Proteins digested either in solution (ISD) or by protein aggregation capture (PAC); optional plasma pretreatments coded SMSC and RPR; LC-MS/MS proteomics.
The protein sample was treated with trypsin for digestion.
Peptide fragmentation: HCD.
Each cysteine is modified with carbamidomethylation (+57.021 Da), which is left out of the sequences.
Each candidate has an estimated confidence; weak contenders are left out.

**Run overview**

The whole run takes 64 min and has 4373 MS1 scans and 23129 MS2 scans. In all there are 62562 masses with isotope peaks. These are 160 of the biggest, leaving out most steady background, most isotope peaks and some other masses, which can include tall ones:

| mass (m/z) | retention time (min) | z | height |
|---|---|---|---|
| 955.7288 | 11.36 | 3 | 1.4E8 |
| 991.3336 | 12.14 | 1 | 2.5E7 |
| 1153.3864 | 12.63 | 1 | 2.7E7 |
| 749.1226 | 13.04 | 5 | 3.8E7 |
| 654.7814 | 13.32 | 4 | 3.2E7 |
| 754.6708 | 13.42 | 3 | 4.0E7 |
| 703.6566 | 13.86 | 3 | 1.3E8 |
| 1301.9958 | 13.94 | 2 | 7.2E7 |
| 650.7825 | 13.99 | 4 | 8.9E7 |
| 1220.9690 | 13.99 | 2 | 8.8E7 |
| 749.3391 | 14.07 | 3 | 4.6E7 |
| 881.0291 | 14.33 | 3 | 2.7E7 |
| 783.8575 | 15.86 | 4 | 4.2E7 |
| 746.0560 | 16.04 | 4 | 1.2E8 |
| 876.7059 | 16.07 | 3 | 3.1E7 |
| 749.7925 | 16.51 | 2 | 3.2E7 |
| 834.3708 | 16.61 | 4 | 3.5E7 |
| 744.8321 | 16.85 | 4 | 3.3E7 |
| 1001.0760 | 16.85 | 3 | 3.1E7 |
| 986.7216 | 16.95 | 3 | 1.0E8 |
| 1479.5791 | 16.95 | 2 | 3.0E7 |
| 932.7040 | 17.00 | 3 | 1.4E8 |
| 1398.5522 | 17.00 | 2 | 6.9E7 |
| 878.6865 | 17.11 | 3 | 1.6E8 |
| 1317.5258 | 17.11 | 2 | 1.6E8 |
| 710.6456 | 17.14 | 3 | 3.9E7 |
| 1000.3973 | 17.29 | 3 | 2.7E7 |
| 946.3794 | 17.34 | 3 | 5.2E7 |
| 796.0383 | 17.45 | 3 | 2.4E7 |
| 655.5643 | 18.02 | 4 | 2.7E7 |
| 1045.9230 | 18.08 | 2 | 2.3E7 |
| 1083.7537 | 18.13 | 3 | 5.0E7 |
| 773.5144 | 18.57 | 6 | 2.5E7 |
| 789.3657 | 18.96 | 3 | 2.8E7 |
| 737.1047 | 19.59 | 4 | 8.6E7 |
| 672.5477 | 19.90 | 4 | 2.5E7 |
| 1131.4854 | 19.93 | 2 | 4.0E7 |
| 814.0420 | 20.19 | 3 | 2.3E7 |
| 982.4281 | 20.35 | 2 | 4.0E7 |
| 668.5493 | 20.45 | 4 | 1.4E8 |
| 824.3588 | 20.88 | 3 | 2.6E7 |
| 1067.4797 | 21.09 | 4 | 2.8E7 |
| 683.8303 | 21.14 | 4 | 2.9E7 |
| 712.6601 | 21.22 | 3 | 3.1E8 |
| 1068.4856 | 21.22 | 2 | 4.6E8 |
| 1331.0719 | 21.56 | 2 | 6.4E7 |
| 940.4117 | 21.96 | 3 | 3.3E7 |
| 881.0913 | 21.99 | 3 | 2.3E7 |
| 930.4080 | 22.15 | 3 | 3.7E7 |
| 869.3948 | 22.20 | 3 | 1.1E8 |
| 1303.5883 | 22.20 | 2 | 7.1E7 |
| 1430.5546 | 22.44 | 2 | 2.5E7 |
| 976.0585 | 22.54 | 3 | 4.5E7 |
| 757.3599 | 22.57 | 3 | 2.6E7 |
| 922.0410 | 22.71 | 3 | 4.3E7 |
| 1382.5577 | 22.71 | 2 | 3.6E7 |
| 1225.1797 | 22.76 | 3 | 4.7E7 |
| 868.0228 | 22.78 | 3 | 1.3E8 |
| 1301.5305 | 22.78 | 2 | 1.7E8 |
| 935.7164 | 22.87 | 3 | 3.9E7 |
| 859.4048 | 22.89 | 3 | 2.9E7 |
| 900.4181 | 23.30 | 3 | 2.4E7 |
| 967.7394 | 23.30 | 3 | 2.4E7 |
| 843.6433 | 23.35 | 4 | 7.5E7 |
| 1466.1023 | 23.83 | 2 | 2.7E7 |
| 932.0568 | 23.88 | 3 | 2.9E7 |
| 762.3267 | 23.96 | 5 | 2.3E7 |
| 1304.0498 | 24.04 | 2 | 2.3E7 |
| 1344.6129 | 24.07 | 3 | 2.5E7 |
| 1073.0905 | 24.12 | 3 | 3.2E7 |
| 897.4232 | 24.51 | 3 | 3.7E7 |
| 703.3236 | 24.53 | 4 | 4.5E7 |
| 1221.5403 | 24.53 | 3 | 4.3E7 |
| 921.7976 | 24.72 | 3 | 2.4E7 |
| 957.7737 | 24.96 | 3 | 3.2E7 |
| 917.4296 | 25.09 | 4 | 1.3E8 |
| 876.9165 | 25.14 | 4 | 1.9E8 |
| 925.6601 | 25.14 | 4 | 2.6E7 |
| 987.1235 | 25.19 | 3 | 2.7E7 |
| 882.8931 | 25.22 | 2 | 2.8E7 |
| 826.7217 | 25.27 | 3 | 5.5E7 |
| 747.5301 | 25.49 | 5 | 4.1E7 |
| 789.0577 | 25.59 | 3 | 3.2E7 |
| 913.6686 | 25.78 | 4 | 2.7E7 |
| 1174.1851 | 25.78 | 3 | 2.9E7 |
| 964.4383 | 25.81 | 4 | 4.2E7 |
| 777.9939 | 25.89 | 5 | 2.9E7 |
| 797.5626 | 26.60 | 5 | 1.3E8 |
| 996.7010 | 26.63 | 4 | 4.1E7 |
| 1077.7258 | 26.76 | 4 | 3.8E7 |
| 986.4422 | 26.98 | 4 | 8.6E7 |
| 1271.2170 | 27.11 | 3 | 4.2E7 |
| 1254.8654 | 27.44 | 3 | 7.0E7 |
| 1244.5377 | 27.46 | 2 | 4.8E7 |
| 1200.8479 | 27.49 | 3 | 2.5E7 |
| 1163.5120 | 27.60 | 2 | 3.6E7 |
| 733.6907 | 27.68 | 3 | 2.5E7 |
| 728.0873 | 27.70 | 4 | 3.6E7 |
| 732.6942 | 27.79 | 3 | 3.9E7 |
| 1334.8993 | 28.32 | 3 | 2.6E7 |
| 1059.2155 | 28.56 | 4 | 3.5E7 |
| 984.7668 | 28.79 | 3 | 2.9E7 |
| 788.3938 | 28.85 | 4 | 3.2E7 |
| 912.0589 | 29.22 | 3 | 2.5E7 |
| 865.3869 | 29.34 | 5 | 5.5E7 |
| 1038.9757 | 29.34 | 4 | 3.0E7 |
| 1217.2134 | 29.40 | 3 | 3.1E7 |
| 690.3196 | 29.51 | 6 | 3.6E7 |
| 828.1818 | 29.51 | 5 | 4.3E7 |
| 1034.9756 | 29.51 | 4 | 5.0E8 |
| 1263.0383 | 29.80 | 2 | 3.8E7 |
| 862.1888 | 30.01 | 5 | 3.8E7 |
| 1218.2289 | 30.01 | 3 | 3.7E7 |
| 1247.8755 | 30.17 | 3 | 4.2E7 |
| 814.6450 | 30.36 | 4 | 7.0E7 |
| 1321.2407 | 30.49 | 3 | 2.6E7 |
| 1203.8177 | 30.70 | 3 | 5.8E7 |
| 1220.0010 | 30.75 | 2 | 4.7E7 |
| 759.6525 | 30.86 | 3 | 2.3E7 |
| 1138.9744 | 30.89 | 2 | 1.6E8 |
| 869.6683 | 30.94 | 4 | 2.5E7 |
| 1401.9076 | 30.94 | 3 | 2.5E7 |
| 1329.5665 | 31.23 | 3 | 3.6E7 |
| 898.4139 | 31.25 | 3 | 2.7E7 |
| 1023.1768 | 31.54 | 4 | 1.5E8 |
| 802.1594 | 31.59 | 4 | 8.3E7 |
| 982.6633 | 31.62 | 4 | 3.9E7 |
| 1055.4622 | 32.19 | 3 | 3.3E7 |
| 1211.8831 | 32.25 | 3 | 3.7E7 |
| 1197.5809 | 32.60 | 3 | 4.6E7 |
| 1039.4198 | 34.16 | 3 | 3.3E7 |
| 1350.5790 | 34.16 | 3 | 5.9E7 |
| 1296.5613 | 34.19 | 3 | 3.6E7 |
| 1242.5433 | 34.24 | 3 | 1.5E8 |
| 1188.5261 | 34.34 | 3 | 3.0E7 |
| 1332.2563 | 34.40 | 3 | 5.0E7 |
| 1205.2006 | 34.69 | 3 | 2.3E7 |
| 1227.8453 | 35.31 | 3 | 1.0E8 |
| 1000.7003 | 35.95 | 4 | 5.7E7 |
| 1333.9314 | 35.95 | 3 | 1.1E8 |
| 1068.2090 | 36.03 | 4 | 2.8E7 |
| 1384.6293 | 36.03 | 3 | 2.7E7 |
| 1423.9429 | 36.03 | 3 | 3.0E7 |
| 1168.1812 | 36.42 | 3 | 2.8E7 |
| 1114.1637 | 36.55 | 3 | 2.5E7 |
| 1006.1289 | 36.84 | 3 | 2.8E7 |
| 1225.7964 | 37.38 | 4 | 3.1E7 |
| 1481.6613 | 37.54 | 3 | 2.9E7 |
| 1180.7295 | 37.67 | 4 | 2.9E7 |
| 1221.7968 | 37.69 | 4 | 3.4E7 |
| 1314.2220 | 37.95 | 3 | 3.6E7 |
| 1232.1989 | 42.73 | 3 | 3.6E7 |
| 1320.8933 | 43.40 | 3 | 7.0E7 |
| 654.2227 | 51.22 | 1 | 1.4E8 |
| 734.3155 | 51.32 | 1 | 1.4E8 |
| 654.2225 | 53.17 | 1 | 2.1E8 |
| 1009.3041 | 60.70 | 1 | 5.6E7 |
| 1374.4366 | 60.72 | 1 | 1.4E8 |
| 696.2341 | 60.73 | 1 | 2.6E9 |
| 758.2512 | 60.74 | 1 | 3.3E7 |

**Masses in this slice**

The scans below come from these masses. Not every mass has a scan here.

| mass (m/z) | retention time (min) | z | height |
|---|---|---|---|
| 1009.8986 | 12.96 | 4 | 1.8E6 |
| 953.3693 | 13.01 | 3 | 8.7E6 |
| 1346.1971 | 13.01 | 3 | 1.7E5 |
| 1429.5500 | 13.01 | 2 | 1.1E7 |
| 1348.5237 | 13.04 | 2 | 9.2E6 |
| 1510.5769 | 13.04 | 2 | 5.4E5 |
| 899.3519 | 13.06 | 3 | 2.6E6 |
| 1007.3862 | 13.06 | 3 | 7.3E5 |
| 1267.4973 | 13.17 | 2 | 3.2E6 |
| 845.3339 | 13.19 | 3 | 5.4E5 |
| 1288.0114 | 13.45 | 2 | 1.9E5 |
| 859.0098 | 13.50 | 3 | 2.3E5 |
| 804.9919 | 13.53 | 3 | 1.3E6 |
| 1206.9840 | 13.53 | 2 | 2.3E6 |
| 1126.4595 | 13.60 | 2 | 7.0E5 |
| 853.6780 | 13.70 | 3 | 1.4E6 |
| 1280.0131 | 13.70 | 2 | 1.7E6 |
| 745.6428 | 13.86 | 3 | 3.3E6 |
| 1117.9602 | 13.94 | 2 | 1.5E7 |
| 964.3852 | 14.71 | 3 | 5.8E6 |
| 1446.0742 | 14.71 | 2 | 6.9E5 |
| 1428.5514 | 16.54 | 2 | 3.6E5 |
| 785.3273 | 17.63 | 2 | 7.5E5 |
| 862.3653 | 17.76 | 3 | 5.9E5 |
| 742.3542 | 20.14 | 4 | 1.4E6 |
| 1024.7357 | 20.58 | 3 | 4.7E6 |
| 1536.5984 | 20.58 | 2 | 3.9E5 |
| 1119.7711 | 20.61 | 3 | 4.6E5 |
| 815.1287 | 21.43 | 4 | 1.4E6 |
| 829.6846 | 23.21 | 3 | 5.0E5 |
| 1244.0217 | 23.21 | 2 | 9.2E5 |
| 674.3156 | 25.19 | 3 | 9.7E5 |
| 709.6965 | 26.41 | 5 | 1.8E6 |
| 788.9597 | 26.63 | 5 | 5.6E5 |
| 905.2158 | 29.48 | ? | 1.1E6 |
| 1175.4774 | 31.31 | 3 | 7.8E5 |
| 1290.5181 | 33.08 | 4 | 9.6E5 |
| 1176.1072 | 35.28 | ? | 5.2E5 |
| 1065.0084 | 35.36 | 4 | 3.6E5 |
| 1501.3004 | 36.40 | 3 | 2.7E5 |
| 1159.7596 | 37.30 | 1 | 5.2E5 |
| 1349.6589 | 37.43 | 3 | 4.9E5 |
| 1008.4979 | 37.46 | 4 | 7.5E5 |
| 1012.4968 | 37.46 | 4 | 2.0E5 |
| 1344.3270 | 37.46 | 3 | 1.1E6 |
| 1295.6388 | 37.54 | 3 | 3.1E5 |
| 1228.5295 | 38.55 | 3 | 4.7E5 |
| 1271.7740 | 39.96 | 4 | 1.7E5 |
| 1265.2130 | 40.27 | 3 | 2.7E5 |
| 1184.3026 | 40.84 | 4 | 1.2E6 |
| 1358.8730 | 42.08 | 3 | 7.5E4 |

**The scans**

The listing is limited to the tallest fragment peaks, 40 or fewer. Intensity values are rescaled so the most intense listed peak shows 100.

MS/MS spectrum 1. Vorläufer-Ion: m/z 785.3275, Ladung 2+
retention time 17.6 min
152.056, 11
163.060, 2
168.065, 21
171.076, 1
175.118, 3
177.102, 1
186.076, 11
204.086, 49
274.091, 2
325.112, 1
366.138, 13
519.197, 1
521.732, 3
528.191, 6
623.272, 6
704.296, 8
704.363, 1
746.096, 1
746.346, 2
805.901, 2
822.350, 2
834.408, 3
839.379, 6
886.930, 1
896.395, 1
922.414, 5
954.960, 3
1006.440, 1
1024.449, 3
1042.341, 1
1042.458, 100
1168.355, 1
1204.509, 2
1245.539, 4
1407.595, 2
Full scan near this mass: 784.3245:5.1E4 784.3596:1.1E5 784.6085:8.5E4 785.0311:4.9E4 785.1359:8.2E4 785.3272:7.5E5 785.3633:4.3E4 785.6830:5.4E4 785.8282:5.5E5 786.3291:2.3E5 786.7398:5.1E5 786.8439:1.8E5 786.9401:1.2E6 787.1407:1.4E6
Candidate peptides: no peptide assigned

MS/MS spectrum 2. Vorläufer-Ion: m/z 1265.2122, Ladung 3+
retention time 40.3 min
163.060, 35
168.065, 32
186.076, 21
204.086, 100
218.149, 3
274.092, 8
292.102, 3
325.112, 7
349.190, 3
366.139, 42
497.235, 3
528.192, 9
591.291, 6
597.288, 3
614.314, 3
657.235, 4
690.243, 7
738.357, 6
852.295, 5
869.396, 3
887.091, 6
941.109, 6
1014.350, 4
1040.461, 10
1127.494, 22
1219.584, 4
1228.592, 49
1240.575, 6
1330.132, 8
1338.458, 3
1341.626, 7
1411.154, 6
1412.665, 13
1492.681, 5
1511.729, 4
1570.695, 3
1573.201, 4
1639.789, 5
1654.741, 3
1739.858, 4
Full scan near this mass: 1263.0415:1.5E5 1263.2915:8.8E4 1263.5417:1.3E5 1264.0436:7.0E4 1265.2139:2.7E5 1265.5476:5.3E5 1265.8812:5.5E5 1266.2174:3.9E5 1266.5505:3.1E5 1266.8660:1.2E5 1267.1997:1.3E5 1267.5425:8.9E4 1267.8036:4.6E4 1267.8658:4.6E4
Candidate peptides: {"ENGTLVQVATISGNMFNQMAK plus an N-glycan near 1541 Da; its composition is open": "90%"}
Ion assignments: 168.07 ox HexNAc-2H2O, 186.08 ox HexNAc-H2O, 204.09 ox HexNAc, 218.15 y(2), 349.19 y(3), 366.14 ox HexHexNAc, 497.24 b(5)-H2O, 528.19 ox Hex2HexNAc, 591.29 y(5), 597.29 b(6)-NH3, 614.31 b(6), 738.36 y(6), 869.40 y(7), 887.09 Y2^3, 941.11 Y3^3, 1040.46 y(9), 1127.49 y(10), 1228.59 Y1^2, 1240.58 y(11), 1330.13 Y2^2, 1341.63 y(12), 1411.15 Y3^2, 1412.67 y(13), 1511.73 y(14), 1573.20 Y5^2, 1639.79 y(15)

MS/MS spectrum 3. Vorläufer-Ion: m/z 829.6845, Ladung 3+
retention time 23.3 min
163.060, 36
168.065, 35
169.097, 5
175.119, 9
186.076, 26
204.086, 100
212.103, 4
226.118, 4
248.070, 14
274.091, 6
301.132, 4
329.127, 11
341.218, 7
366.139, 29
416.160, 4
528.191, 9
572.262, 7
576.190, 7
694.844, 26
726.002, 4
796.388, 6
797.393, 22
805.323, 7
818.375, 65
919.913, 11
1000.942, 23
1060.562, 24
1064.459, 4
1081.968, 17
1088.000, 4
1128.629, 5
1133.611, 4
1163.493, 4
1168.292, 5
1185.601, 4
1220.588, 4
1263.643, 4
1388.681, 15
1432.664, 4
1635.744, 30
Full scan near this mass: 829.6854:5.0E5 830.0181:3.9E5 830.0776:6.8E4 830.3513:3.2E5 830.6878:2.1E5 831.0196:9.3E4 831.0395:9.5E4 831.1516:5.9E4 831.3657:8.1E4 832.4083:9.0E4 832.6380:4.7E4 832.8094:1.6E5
Candidate peptides: {"SCPACPGSNITIR carrying about 1054 Da of N-glycan of unsettled composition": "90%"}
Ion assignments: 168.07 ox HexNAc-2H2O, 169.10 internal-PA, 175.12 y(1), 186.08 ox HexNAc-H2O, 204.09 ox HexNAc, 248.07 b(2), 329.13 internal-CPA, 366.14 ox HexHexNAc, 416.16 b(4), 528.19 ox Hex2HexNAc, 576.19 b(5), 818.38 Y1^2, 919.91 Y2^2, 1000.94 Y3^2, 1081.97 Y4^2, 1185.60 y(11), 1432.66 Y0, 1635.74 Y1

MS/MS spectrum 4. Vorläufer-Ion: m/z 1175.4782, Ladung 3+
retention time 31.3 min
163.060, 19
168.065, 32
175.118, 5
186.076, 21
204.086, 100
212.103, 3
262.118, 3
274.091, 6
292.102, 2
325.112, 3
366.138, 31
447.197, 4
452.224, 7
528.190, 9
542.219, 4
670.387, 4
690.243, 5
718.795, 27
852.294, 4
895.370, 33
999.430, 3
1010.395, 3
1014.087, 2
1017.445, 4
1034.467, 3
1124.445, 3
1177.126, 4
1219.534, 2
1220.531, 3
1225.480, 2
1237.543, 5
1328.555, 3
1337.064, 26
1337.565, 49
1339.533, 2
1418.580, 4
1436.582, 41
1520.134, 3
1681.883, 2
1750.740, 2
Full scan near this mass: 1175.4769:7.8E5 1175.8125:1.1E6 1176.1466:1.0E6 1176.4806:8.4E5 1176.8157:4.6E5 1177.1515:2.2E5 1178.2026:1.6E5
Candidate peptides: unidentified

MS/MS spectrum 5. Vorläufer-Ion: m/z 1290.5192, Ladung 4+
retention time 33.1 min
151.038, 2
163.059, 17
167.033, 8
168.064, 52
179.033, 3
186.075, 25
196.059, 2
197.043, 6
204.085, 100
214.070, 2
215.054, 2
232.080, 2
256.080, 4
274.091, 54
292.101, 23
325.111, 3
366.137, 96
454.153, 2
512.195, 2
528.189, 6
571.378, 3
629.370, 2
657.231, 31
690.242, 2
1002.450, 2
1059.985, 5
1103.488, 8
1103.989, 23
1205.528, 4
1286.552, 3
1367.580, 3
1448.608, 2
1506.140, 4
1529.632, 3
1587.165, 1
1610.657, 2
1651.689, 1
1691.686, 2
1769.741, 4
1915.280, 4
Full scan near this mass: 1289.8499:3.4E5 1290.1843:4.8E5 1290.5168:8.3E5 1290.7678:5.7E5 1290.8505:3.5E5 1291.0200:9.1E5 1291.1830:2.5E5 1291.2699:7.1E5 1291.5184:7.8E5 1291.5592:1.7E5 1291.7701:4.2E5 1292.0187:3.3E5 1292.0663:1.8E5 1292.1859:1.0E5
Candidate peptides: none found

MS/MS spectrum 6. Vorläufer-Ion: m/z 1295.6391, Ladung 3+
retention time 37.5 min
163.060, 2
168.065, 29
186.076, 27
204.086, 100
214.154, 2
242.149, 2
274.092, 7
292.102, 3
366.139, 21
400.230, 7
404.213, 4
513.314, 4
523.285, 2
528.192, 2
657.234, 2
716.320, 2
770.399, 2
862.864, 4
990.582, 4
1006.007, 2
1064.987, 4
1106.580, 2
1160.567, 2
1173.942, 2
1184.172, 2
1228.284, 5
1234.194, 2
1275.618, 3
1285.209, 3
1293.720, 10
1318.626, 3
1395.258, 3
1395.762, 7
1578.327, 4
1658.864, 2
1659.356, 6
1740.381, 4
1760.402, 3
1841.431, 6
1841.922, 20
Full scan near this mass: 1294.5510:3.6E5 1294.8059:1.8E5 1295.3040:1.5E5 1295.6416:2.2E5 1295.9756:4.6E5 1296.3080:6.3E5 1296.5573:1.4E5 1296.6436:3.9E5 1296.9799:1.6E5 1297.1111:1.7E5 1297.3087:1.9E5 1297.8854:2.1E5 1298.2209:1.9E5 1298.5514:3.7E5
Candidate peptides: {"QLINALQINNTAVGHALVLPAGR carrying about 1502 Da of N-glycan of unsettled composition": "90%"}
Ion assignments: 168.07 ox HexNAc-2H2O, 186.08 ox HexNAc-H2O, 204.09 ox HexNAc, 214.15 a(2), 242.15 b(2), 366.14 ox HexHexNAc, 400.23 y(4), 513.31 y(5), 523.29 b(5)-NH3, 528.19 ox Hex2HexNAc, 990.58 y(10), 1293.72 Y1^2, 1395.26 Y2^2, 1395.76 Y2^2+i

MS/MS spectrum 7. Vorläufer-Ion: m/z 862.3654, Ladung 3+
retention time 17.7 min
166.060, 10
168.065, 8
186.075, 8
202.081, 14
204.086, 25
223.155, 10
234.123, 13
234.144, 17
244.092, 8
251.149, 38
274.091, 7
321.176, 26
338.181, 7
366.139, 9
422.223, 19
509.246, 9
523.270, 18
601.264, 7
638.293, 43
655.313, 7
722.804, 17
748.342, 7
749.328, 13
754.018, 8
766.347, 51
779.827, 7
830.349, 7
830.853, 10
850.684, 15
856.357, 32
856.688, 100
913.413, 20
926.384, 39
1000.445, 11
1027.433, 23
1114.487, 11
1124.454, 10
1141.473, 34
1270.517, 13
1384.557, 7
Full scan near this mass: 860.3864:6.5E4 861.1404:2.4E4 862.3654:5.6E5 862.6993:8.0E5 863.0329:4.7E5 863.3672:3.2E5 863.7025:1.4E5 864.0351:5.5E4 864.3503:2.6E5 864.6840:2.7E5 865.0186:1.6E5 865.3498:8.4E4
Candidate peptides: {"LHSGNEQFSNSNENTCQDTTSSK": "99%"}
Ion assignments: 202.08 internal-SN, 223.16 a(2), 234.14 y(2), 244.09 internal-NE, 251.15 b(2), 321.18 y(3), 338.18 b(3), 422.22 y(4), 509.25 b(5), 523.27 y(5), 601.26 b(11)^2, 638.29 b(6), 722.80 b(13)^2, 748.34 b(7)-H2O, 766.35 b(7), 779.83 b(14)^2, 830.35 b(15)^2, 830.85 b(15)^2+i, 856.36 precursor-H2O^3, 856.69 precursor-NH3^3, 913.41 b(8), 926.38 y(8), 1000.45 b(9), 1027.43 y(9), 1114.49 b(10), 1124.45 y(20)^2, 1141.47 y(10), 1270.52 y(11), 1384.56 y(12)

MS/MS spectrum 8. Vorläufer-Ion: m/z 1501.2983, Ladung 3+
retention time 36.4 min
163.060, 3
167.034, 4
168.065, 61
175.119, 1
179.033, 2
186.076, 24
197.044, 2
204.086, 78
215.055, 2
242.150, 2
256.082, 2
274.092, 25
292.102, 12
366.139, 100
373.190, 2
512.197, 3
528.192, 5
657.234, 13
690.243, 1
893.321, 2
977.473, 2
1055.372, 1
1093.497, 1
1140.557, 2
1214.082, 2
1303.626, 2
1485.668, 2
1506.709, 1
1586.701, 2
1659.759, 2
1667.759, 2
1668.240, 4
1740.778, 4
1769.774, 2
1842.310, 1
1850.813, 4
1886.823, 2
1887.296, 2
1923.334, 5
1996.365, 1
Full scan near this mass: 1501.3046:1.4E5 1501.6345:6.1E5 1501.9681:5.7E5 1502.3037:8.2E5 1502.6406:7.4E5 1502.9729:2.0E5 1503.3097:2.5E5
Candidate peptides: not identified

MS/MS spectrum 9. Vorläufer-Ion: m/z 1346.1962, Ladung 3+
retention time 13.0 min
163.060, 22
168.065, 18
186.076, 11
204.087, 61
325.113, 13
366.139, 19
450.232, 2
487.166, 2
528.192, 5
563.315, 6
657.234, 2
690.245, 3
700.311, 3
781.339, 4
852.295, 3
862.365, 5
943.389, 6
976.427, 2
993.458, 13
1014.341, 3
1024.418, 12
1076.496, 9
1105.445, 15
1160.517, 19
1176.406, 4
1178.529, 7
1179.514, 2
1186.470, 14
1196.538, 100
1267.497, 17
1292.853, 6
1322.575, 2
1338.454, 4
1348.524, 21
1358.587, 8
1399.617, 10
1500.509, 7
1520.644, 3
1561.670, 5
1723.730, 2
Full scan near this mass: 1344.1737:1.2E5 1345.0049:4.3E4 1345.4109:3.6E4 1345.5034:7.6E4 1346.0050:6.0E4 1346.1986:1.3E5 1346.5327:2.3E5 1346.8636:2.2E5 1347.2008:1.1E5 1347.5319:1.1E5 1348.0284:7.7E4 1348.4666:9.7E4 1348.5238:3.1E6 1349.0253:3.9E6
Candidate peptides: {"N[Glycan:HexNAc7Hex10]NSDISSTR via the M+1 peak": "90%"}
Ion assignments: 168.07 ox HexNAc-2H2O, 186.08 ox HexNAc-H2O, 204.09 ox HexNAc, 366.14 ox HexHexNAc, 450.23 y(4), 528.19 ox Hex2HexNAc, 563.32 y(5), 700.31 Y2^2, 781.34 Y3^2, 862.37 Y4^2, 943.39 Y5^2, 993.46 Y0, 1196.54 Y1, 1399.62 Y2, 1561.67 Y3, 1723.73 Y4

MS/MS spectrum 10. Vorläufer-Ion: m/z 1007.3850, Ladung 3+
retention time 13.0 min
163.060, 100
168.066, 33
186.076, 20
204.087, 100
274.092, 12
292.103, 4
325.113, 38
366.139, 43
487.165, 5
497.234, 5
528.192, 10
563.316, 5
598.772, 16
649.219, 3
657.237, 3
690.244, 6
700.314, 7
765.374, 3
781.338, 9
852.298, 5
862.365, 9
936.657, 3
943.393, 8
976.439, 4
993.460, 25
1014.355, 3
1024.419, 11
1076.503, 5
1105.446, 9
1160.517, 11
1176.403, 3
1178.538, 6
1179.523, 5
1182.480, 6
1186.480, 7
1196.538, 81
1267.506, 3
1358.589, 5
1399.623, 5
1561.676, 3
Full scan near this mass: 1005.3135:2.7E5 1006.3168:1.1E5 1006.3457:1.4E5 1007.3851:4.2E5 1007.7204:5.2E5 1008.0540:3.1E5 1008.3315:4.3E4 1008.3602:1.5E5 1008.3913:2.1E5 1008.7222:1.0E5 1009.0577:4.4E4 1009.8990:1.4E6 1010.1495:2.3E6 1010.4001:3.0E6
Candidate peptides: {"NNSDISSTR with an N-glycan of about 2027 Da, composition not settled": "90%"}
Ion assignments: 168.07 ox HexNAc-2H2O, 186.08 ox HexNAc-H2O, 204.09 ox HexNAc, 366.14 ox HexHexNAc, 497.23 Y0^2, 528.19 ox Hex2HexNAc, 563.32 y(5), 598.77 Y1^2, 700.31 Y2^2, 765.37 y(7), 781.34 Y3^2, 862.37 Y4^2, 943.39 Y5^2, 993.46 Y0, 1196.54 Y1, 1399.62 Y2, 1561.68 Y3

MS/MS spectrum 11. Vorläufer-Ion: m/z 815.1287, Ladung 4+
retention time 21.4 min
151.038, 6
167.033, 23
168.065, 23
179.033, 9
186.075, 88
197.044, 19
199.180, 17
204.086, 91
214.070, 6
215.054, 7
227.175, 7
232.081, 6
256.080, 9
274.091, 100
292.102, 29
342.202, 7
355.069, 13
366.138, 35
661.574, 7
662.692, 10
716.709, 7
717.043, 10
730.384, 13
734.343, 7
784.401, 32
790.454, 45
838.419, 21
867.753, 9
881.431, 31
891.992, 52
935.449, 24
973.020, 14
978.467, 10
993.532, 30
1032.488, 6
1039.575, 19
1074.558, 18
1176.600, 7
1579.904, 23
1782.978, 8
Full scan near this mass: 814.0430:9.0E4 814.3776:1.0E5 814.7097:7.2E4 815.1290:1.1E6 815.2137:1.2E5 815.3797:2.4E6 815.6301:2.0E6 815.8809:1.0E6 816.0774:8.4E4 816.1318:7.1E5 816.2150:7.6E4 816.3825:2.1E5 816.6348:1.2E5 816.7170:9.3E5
Candidate peptides: none found

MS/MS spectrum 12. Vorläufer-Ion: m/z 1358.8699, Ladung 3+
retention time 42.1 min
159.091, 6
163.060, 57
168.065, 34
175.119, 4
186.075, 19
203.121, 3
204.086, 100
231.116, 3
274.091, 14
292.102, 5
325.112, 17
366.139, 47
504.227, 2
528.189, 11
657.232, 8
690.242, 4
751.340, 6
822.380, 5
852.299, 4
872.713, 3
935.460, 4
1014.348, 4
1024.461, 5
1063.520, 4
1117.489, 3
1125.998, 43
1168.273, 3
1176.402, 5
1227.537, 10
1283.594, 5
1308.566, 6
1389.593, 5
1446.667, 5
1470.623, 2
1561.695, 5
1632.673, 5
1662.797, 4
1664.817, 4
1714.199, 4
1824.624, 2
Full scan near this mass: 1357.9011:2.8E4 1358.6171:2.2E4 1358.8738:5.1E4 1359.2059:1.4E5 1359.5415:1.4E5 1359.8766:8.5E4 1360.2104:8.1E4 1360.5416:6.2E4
Candidate peptides: unidentified

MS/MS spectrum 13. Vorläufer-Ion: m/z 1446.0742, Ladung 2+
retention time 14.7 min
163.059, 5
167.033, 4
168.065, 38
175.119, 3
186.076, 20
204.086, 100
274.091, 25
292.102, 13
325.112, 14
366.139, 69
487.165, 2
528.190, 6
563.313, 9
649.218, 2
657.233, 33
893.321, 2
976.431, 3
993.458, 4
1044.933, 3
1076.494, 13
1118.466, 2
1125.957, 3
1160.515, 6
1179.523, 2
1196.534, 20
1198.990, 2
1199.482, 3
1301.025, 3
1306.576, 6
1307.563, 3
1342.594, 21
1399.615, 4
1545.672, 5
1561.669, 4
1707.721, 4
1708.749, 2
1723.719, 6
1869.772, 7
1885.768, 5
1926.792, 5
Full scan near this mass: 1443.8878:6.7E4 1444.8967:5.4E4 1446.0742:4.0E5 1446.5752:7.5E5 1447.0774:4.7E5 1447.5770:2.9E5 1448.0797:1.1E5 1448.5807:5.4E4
Candidate peptides: {"N[Glycan:HexNAc4Hex4Fuc1NeuAc1]NSDISSTR": "90%"}
Ion assignments: 168.07 ox HexNAc-2H2O, 175.12 y(1), 186.08 ox HexNAc-H2O, 204.09 ox HexNAc, 274.09 ox NeuAc-H2O, 292.10 ox NeuAc, 366.14 ox HexHexNAc, 528.19 ox Hex2HexNAc, 563.31 y(5), 657.23 ox HexHexNAcNeuAc, 993.46 Y0, 1196.53 Y1, 1342.59 Y1+Fuc, 1399.62 Y2, 1545.67 Y2+Fuc, 1561.67 Y3, 1723.72 Y4, 1885.77 Y5

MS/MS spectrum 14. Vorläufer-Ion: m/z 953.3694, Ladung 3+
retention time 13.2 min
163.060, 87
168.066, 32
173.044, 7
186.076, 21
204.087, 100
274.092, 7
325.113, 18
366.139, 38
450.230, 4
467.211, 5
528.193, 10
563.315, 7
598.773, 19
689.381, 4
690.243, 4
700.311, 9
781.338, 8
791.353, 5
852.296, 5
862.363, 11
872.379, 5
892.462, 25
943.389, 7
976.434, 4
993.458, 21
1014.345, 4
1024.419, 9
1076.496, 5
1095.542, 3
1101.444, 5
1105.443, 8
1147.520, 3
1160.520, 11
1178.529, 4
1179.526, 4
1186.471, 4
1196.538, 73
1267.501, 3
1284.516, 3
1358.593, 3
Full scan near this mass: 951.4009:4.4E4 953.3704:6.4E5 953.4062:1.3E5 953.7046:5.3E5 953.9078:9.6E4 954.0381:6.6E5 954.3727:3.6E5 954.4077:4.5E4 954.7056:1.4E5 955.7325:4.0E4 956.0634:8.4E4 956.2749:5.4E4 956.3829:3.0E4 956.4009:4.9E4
Candidate peptides: {"NNSDISSTR, glycosylated (about 1865 Da of glycan, composition uncertain)": "90%"}
Ion assignments: 168.07 ox HexNAc-2H2O, 186.08 ox HexNAc-H2O, 204.09 ox HexNAc, 366.14 ox HexHexNAc, 450.23 y(4), 467.21 Y2^3, 528.19 ox Hex2HexNAc, 563.32 y(5), 598.77 Y1^2, 700.31 Y2^2, 781.34 Y3^2, 862.36 Y4^2, 943.39 Y5^2, 993.46 Y0, 1196.54 Y1

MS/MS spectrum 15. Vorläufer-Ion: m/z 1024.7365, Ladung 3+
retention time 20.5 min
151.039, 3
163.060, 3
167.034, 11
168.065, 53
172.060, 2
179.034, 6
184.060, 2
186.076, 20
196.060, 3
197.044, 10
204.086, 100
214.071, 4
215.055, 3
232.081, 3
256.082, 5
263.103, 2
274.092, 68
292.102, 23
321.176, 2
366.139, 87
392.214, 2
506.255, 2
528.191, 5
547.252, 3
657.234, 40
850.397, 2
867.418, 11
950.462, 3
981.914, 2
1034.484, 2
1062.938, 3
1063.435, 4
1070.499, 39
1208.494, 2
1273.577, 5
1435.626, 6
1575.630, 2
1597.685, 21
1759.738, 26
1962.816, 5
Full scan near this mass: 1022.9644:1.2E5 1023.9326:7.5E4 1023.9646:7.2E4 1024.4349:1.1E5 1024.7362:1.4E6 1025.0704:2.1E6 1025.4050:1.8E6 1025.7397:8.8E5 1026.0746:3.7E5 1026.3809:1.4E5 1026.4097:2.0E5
Candidate peptides: {"DFVN[Glycan:HexNAc4Hex5NeuAc2]ASSK": "90%"}
Ion assignments: 168.07 ox HexNAc-2H2O, 186.08 ox HexNAc-H2O, 204.09 ox HexNAc, 263.10 b(2), 274.09 ox NeuAc-H2O, 292.10 ox NeuAc, 321.18 y(3), 366.14 ox HexHexNAc, 392.21 y(4), 506.26 y(5), 528.19 ox Hex2HexNAc, 547.25 b(5), 657.23 ox HexHexNAcNeuAc, 867.42 Y0, 1070.50 Y1, 1273.58 Y2, 1435.63 Y3, 1597.69 Y4, 1759.74 Y5

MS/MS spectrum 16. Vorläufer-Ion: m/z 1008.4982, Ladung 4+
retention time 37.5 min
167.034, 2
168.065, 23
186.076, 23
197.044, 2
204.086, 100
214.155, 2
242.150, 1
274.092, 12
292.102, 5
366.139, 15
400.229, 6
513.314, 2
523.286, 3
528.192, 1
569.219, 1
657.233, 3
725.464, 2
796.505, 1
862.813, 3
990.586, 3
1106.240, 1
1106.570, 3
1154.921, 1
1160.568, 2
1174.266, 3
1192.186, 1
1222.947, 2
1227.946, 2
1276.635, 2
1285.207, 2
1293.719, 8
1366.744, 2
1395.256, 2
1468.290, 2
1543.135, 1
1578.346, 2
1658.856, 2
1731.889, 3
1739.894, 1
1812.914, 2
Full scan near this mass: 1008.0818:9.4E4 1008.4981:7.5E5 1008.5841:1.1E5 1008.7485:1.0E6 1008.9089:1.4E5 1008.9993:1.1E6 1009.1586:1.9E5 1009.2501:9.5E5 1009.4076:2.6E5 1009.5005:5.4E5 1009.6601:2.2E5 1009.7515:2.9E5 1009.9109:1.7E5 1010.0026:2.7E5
Candidate peptides: {"QLINALQINNTAVGHALVLPAGR carrying about 1648 Da of N-glycan of unsettled composition": "90%"}
Ion assignments: 168.07 ox HexNAc-2H2O, 186.08 ox HexNAc-H2O, 204.09 ox HexNAc, 214.16 a(2), 242.15 b(2), 366.14 ox HexHexNAc, 400.23 y(4), 513.31 y(5), 523.29 b(5)-NH3, 528.19 ox Hex2HexNAc, 725.46 y(7), 796.51 y(8), 862.81 Y1^3, 990.59 y(10), 1192.19 Y0^2, 1293.72 Y1^2, 1366.74 Y1+Fuc^2, 1395.26 Y2^2, 1468.29 Y2+Fuc^2

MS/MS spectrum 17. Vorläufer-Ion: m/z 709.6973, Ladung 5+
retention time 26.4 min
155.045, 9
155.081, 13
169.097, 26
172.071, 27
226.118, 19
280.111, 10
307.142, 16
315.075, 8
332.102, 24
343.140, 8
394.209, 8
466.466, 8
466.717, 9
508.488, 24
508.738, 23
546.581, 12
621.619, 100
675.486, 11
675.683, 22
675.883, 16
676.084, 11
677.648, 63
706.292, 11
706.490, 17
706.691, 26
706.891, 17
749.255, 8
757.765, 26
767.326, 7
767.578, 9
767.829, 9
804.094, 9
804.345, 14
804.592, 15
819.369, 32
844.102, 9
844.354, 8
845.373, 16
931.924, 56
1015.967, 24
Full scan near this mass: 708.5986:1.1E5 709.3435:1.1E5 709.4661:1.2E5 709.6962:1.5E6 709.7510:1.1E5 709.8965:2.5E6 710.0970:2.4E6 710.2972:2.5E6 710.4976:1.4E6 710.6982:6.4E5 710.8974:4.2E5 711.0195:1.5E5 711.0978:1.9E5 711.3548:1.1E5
Candidate peptides: {"GNCFCYGHASECAPAPGAPAHAEGMVHGACICK": "60%"}
Ion assignments: 155.05 b(2)-NH3, 155.08 internal-PG, 169.10 internal-AP, 172.07 b(2), 226.12 internal-APG, 307.14 y(2), 315.08 b(3)-NH3, 332.10 b(3), 394.21 internal-PAPGA, 546.58 y(15)^3, 621.62 y(18)^3, 675.49 y(31)^5, 675.68 y(31)^5+i, 675.88 y(31)^5+2i, 676.08 y(31)^5+3i, 677.65 y(20)^3, 706.29 precursor-NH3^5, 706.49 precursor-NH3^5+i, 706.69 precursor-NH3^5+2i, 706.89 precursor-NH3^5+3i, 749.26 b(13)-NH3^2, 757.77 b(13)^2, 819.37 y(15)^2, 845.37 y(7), 931.92 y(18)^2, 1015.97 y(20)^2

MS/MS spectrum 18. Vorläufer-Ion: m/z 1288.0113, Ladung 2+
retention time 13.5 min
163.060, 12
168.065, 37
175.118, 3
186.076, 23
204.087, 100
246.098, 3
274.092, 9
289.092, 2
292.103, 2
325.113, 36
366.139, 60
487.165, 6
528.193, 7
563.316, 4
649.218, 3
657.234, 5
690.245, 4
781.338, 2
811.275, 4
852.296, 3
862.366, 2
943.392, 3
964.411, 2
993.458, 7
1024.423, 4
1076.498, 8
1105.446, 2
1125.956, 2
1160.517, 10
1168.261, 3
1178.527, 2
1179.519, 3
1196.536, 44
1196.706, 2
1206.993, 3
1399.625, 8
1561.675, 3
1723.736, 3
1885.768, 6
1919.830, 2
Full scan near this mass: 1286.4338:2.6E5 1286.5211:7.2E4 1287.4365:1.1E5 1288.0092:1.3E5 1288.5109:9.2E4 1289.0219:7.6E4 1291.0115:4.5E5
Candidate peptides: {"NNSDISSTR with an N-glycan of about 1582 Da, composition not settled": "90%"}
Ion assignments: 168.07 ox HexNAc-2H2O, 175.12 y(1), 186.08 ox HexNAc-H2O, 204.09 ox HexNAc, 366.14 ox HexHexNAc, 528.19 ox Hex2HexNAc, 563.32 y(5), 781.34 Y3^2, 862.37 Y4^2, 943.39 Y5^2, 993.46 Y0, 1196.54 Y1, 1399.63 Y2, 1561.68 Y3, 1723.74 Y4, 1885.77 Y5

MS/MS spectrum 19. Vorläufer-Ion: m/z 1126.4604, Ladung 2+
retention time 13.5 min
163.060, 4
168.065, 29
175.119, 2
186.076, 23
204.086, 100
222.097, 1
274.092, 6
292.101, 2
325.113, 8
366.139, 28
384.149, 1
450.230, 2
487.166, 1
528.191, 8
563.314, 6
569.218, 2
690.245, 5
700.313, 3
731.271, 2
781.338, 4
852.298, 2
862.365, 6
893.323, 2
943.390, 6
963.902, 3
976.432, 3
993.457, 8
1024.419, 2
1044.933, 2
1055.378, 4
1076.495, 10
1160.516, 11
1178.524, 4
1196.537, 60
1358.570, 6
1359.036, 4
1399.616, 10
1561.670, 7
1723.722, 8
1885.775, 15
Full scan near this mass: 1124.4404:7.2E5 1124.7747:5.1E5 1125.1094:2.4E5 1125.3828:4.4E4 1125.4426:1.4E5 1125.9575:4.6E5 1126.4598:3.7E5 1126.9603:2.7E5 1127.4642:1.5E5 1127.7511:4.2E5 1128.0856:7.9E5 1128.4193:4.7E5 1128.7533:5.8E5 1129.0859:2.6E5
Candidate peptides: {"NNSDISSTR, glycosylated (about 1257 Da of glycan, composition uncertain), taking the precursor as the M+1 isotope peak": "90%"}
Ion assignments: 168.07 ox HexNAc-2H2O, 175.12 y(1), 186.08 ox HexNAc-H2O, 204.09 ox HexNAc, 366.14 ox HexHexNAc, 450.23 y(4), 528.19 ox Hex2HexNAc, 563.31 y(5), 700.31 Y2^2, 781.34 Y3^2, 862.37 Y4^2, 943.39 Y5^2, 993.46 Y0, 1196.54 Y1, 1399.62 Y2, 1561.67 Y3, 1723.72 Y4, 1885.78 Y5

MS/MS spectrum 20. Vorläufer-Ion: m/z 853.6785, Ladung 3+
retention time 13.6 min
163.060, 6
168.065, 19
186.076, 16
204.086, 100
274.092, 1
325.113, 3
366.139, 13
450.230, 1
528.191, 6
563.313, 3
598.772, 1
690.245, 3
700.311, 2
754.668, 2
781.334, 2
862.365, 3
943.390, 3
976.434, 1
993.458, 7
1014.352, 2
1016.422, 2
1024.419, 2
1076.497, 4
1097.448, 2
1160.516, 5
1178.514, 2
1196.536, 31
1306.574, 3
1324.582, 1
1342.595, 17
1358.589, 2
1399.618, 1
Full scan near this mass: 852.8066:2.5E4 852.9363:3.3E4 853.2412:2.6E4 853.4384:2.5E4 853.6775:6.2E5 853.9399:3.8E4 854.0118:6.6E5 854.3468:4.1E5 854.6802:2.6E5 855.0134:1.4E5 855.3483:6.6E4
Candidate peptides: {"N[Glycan:HexNAc3Hex5Fuc1]NSDISSTR": "90%"}
Ion assignments: 168.07 ox HexNAc-2H2O, 186.08 ox HexNAc-H2O, 204.09 ox HexNAc, 366.14 ox HexHexNAc, 450.23 y(4), 528.19 ox Hex2HexNAc, 563.31 y(5), 598.77 Y1^2, 700.31 Y2^2, 781.33 Y3^2, 862.37 Y4^2, 943.39 Y5^2, 993.46 Y0, 1196.54 Y1, 1342.60 Y1+Fuc, 1399.62 Y2

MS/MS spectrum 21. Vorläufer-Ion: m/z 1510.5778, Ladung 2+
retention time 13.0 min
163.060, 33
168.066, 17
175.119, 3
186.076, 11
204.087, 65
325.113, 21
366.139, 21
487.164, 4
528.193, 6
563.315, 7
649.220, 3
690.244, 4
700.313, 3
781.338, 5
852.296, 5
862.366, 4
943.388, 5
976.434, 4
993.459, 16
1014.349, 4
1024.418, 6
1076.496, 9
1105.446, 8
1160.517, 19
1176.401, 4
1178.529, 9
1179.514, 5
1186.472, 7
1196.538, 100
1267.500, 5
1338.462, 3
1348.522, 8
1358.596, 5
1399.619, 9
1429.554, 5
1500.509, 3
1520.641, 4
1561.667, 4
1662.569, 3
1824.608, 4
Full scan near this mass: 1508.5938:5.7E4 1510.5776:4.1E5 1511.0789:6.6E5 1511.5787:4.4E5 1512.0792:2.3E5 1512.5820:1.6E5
Candidate peptides: {"NNSDISSTR, glycosylated (about 2027 Da of glycan, composition uncertain)": "90%"}
Ion assignments: 168.07 ox HexNAc-2H2O, 175.12 y(1), 186.08 ox HexNAc-H2O, 204.09 ox HexNAc, 366.14 ox HexHexNAc, 528.19 ox Hex2HexNAc, 563.32 y(5), 700.31 Y2^2, 781.34 Y3^2, 862.37 Y4^2, 943.39 Y5^2, 993.46 Y0, 1196.54 Y1, 1399.62 Y2, 1561.67 Y3

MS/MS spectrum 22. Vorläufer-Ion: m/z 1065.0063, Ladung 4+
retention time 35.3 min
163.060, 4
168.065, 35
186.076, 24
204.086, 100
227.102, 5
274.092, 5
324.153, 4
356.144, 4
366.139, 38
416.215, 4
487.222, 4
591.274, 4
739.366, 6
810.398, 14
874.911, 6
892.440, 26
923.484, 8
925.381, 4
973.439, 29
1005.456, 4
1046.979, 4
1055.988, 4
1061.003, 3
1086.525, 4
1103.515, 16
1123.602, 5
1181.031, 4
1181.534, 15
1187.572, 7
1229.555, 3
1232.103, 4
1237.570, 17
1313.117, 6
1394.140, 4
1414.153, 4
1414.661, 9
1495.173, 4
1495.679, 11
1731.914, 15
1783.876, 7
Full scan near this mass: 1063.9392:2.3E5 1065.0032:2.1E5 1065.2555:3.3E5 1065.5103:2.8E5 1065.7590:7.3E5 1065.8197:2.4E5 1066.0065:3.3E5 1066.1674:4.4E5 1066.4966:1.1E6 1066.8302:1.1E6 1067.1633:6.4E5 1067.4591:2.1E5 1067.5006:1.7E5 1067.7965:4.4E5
Candidate peptides: {"KQPPGSEEAAGEPVQN[Deamidated]GAPEEEQLPPESSYSLLAENSYVK": "60%"}
Ion assignments: 324.15 internal-PPE, 356.14 internal-PEE, 591.27 b(12)^2, 739.37 y(6), 810.40 y(7), 874.91 b(18)^2, 892.44 y(16)^2, 923.48 y(8), 1123.60 y(10), 1181.03 b(23)^2, 1181.53 b(12), 1237.57 b(24)^2, 1783.88 y(16)

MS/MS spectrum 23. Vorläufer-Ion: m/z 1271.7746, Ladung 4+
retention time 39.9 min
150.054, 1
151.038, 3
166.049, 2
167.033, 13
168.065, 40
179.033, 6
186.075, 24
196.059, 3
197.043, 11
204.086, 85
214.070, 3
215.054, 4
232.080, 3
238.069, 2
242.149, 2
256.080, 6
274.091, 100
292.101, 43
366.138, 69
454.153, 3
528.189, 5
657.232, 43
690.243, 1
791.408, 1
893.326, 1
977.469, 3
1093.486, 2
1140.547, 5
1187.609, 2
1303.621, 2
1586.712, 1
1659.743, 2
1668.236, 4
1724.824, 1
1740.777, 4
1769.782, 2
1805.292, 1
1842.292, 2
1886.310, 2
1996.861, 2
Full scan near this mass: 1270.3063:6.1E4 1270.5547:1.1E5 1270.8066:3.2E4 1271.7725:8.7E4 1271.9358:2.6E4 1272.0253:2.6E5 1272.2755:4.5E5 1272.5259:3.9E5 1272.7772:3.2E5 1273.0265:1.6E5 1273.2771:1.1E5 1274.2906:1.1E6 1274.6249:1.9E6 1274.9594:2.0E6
Candidate peptides: unidentified

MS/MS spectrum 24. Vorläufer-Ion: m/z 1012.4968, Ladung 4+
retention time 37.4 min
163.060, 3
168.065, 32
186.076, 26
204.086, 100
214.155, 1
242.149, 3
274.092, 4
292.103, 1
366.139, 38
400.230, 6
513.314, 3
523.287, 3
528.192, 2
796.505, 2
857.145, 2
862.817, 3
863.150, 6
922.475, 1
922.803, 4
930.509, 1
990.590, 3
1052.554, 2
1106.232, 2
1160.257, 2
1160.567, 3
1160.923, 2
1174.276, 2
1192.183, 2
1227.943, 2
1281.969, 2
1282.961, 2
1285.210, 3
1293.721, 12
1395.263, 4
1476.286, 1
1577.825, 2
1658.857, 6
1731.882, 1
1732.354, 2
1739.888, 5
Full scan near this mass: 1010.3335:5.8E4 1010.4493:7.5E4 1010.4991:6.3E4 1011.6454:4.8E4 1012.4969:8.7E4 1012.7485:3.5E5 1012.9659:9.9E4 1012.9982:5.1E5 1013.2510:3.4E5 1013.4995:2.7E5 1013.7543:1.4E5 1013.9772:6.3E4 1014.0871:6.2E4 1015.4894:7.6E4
Candidate peptides: {"QLINALQINNTAVGHALVLPAGR with an N-glycan of about 1664 Da, composition not settled": "90%"}
Ion assignments: 168.07 ox HexNAc-2H2O, 186.08 ox HexNAc-H2O, 204.09 ox HexNAc, 214.16 a(2), 242.15 b(2), 366.14 ox HexHexNAc, 400.23 y(4), 513.31 y(5), 523.29 b(5)-NH3, 528.19 ox Hex2HexNAc, 796.51 y(8), 862.82 Y1^3, 863.15 Y1^3+i, 930.51 Y2^3, 990.59 y(10), 1192.18 Y0^2, 1293.72 Y1^2, 1395.26 Y2^2, 1476.29 Y3^2

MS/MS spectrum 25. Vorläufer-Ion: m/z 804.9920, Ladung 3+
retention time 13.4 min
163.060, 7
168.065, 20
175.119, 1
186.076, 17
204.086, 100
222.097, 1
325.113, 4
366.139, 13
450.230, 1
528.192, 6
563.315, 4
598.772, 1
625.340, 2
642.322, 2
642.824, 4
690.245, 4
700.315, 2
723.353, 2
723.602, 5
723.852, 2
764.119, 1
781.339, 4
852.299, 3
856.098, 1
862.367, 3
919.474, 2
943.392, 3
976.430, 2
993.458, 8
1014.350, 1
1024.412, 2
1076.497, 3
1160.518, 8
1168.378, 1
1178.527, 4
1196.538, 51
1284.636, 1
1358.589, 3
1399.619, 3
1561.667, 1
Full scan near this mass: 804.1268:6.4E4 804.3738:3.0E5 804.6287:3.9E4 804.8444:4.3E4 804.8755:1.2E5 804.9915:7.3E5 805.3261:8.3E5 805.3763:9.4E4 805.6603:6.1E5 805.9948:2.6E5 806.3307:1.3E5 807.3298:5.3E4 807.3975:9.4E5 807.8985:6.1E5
Candidate peptides: {"N[Glycan:HexNAc3Hex5]NSDISSTR": "90%"}
Ion assignments: 168.07 ox HexNAc-2H2O, 175.12 y(1), 186.08 ox HexNAc-H2O, 204.09 ox HexNAc, 366.14 ox HexHexNAc, 450.23 y(4), 528.19 ox Hex2HexNAc, 563.32 y(5), 598.77 Y1^2, 700.32 Y2^2, 781.34 Y3^2, 862.37 Y4^2, 943.39 Y5^2, 993.46 Y0, 1196.54 Y1, 1399.62 Y2, 1561.67 Y3

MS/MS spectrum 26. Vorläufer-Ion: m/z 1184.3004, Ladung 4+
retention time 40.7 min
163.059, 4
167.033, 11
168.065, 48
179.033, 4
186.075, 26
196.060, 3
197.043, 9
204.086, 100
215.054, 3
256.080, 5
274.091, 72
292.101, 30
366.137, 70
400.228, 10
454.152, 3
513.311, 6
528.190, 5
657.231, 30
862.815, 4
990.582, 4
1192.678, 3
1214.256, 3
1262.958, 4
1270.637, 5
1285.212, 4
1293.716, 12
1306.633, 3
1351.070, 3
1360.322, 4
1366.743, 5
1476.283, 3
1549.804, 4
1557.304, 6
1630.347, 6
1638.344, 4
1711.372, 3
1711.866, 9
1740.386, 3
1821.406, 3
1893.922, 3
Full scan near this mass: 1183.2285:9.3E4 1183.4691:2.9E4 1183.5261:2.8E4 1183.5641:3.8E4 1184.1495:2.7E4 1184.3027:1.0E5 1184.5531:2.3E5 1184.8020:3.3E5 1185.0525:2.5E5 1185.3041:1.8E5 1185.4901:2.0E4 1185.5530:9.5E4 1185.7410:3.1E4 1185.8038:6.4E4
Candidate peptides: no peptide assigned

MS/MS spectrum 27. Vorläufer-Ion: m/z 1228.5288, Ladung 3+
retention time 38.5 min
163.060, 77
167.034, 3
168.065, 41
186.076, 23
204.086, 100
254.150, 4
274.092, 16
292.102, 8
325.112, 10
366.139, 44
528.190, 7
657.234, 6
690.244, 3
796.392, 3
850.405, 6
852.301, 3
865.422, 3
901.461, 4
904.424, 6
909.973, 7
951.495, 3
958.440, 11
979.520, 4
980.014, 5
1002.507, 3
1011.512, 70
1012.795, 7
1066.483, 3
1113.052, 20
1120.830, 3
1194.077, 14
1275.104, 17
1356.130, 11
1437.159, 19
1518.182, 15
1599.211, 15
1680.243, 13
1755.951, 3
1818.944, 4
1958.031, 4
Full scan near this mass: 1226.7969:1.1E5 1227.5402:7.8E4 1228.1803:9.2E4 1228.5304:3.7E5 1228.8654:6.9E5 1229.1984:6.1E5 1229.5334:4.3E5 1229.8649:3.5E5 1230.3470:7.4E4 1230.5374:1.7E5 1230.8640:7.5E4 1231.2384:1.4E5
Candidate peptides: unassigned

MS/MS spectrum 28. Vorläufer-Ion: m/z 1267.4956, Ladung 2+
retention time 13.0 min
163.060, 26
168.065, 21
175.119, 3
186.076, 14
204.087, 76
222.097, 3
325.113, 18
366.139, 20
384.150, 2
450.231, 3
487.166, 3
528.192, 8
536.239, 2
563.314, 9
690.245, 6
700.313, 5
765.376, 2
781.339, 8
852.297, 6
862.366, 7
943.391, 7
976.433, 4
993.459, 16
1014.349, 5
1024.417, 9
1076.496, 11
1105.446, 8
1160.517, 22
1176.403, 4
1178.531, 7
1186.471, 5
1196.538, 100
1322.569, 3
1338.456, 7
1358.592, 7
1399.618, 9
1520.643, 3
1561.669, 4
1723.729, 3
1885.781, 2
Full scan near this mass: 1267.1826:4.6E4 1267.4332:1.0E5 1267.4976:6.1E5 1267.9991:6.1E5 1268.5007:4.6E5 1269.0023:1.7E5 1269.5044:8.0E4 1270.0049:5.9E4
Candidate peptides: {"N[Glycan:HexNAc2Hex7]NSDISSTR": "90%"}
Ion assignments: 168.07 ox HexNAc-2H2O, 175.12 y(1), 186.08 ox HexNAc-H2O, 204.09 ox HexNAc, 366.14 ox HexHexNAc, 450.23 y(4), 528.19 ox Hex2HexNAc, 563.31 y(5), 700.31 Y2^2, 765.38 y(7), 781.34 Y3^2, 862.37 Y4^2, 943.39 Y5^2, 993.46 Y0, 1196.54 Y1, 1399.62 Y2, 1561.67 Y3, 1723.73 Y4, 1885.78 Y5

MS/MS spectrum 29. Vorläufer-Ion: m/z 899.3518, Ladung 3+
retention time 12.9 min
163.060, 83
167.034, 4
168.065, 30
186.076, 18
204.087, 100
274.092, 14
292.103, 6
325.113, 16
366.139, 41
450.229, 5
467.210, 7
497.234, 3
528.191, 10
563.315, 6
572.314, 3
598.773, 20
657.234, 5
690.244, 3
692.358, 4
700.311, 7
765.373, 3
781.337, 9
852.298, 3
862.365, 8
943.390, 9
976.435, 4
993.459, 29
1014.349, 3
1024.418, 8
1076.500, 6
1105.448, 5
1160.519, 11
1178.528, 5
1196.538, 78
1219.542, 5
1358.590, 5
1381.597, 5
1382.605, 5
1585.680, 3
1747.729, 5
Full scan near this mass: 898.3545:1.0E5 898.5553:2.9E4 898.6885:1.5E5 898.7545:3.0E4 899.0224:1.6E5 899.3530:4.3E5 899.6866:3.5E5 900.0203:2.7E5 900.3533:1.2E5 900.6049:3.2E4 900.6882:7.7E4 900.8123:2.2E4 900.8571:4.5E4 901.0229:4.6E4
Candidate peptides: {"NNSDISSTR plus an N-glycan near 1703 Da; its composition is open": "90%"}
Ion assignments: 168.07 ox HexNAc-2H2O, 186.08 ox HexNAc-H2O, 204.09 ox HexNAc, 366.14 ox HexHexNAc, 450.23 y(4), 467.21 Y2^3, 497.23 Y0^2, 528.19 ox Hex2HexNAc, 563.32 y(5), 598.77 Y1^2, 700.31 Y2^2, 765.37 y(7), 781.34 Y3^2, 862.37 Y4^2, 943.39 Y5^2, 993.46 Y0, 1196.54 Y1

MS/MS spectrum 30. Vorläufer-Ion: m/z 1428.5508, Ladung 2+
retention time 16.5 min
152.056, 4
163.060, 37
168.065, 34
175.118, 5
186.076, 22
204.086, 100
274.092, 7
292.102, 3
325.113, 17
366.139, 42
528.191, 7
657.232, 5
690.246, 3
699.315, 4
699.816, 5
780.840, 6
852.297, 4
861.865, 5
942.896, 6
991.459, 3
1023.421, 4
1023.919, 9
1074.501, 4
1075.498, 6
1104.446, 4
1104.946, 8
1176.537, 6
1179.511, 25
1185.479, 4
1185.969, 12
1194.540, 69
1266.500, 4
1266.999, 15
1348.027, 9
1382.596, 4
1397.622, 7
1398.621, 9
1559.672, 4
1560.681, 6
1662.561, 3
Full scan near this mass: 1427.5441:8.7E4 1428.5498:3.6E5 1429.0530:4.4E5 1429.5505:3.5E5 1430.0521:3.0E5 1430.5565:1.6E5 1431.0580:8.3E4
Candidate peptides: no peptide assigned

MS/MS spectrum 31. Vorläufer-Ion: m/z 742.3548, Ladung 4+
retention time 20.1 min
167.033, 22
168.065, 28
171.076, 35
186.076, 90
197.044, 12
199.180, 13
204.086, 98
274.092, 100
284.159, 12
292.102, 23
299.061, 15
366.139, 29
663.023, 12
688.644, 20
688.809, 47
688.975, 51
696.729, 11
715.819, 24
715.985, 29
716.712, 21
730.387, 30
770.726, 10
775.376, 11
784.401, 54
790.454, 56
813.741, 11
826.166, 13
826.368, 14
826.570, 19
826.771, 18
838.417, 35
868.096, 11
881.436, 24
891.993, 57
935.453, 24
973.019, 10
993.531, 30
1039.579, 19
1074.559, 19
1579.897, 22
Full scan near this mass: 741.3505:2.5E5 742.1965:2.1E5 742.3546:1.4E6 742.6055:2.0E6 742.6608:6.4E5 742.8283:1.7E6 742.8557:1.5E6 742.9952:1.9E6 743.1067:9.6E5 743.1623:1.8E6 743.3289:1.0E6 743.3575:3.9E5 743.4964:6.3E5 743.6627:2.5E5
Candidate peptides: no confident match

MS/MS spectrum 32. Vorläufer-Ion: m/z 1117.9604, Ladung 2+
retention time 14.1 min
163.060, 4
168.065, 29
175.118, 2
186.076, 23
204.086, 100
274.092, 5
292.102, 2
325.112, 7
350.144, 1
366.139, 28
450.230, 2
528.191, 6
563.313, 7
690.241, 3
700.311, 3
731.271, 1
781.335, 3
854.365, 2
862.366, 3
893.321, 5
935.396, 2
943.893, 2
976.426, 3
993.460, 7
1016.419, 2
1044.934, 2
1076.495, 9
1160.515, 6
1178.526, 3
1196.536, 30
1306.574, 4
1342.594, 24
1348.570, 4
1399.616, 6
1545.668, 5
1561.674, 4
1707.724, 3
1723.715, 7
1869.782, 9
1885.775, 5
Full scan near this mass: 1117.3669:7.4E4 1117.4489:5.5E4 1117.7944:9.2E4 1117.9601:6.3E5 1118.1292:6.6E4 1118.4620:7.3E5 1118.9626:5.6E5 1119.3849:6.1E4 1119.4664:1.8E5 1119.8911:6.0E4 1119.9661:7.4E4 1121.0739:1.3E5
Candidate peptides: {"NNSDISSTR, glycosylated (about 1241 Da of glycan, composition uncertain)": "90%"}
Ion assignments: 168.07 ox HexNAc-2H2O, 175.12 y(1), 186.08 ox HexNAc-H2O, 204.09 ox HexNAc, 366.14 ox HexHexNAc, 450.23 y(4), 528.19 ox Hex2HexNAc, 563.31 y(5), 700.31 Y2^2, 781.34 Y3^2, 862.37 Y4^2, 993.46 Y0, 1196.54 Y1, 1342.59 Y1+Fuc, 1399.62 Y2, 1545.67 Y2+Fuc, 1561.67 Y3, 1723.72 Y4, 1885.78 Y5

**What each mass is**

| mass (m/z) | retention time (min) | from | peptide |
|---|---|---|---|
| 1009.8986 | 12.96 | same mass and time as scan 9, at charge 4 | N[Glycan:HexNAc7Hex10]NSDISSTR via the M+1 peak |
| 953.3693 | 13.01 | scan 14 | NNSDISSTR plus an N-glycan near 1865 Da; its composition is open |
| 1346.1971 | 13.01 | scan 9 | N[Glycan:HexNAc7Hex10]NSDISSTR via the M+1 peak |
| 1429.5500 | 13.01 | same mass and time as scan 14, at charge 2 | NNSDISSTR, glycosylated (about 1865 Da of glycan, composition uncertain) |
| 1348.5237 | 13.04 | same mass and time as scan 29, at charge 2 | NNSDISSTR, glycosylated (about 1703 Da of glycan, composition uncertain) |
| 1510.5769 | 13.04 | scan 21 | NNSDISSTR plus an N-glycan near 2027 Da; its composition is open |
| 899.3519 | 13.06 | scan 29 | NNSDISSTR, glycosylated (about 1703 Da of glycan, composition uncertain) |
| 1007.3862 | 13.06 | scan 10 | NNSDISSTR with an N-glycan of about 2027 Da, composition not settled |
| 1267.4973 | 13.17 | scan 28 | N[Glycan:HexNAc2Hex7]NSDISSTR |
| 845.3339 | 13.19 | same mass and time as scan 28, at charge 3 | N[Glycan:HexNAc2Hex7]NSDISSTR |
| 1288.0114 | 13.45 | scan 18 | NNSDISSTR plus an N-glycan near 1582 Da; its composition is open |
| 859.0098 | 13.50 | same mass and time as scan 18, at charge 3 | NNSDISSTR carrying about 1582 Da of N-glycan of unsettled composition |
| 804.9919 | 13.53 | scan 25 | N[Glycan:HexNAc3Hex5]NSDISSTR |
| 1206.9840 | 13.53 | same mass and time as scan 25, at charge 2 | N[Glycan:HexNAc3Hex5]NSDISSTR |
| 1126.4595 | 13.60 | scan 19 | NNSDISSTR carrying about 1257 Da of N-glycan of unsettled composition, taking the precursor as the M+1 isotope peak |
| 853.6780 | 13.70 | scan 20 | N[Glycan:HexNAc3Hex5Fuc1]NSDISSTR |
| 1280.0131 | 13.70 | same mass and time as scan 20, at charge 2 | N[Glycan:HexNAc3Hex5Fuc1]NSDISSTR |
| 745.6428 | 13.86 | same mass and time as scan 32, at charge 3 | NNSDISSTR, glycosylated (about 1241 Da of glycan, composition uncertain) |
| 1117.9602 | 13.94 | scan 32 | NNSDISSTR plus an N-glycan near 1241 Da; its composition is open |
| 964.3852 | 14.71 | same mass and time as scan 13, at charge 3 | N[Glycan:HexNAc4Hex4Fuc1NeuAc1]NSDISSTR |
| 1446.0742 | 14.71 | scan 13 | N[Glycan:HexNAc4Hex4Fuc1NeuAc1]NSDISSTR |
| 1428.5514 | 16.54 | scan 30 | unassigned |
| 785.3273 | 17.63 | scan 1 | unassigned |
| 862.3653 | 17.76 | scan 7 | LHSGNEQFSNSNENTCQDTTSSK |
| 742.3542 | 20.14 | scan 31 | unassigned |
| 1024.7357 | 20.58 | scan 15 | DFVN[Glycan:HexNAc4Hex5NeuAc2]ASSK |
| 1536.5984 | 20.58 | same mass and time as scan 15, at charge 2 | DFVN[Glycan:HexNAc4Hex5NeuAc2]ASSK |
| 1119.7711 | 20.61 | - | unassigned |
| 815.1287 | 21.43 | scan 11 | unassigned |
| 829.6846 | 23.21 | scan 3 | SCPACPGSNITIR with an N-glycan of about 1054 Da, composition not settled |
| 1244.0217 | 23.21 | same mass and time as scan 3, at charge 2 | SCPACPGSNITIR carrying about 1054 Da of N-glycan of unsettled composition |
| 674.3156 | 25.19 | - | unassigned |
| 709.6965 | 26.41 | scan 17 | GNCFCYGHASECAPAPGAPAHAEGMVHGACICK (uncertain) |
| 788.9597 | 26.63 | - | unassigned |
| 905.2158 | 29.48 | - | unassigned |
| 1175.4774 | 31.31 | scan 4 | unassigned |
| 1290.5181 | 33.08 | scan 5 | unassigned |
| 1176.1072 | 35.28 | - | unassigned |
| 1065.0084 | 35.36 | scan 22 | KQPPGSEEAAGEPVQN[Deamidated]GAPEEEQLPPESSYSLLAENSYVK (uncertain) |
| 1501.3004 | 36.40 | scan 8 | unassigned |
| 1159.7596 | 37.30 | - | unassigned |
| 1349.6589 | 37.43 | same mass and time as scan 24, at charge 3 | QLINALQINNTAVGHALVLPAGR with an N-glycan of about 1664 Da, composition not settled |
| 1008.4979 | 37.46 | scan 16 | QLINALQINNTAVGHALVLPAGR plus an N-glycan near 1648 Da; its composition is open |
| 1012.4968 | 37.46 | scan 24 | QLINALQINNTAVGHALVLPAGR, glycosylated (about 1664 Da of glycan, composition uncertain) |
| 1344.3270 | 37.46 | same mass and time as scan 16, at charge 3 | QLINALQINNTAVGHALVLPAGR, glycosylated (about 1648 Da of glycan, composition uncertain) |
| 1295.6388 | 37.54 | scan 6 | QLINALQINNTAVGHALVLPAGR plus an N-glycan near 1502 Da; its composition is open |
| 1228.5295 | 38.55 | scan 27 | unassigned |
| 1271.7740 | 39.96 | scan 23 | unassigned |
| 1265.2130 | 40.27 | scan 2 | ENGTLVQVATISGNMFNQMAK carrying about 1541 Da of N-glycan of unsettled composition |
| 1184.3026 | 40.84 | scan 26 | unassigned |
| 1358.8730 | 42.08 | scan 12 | unassigned |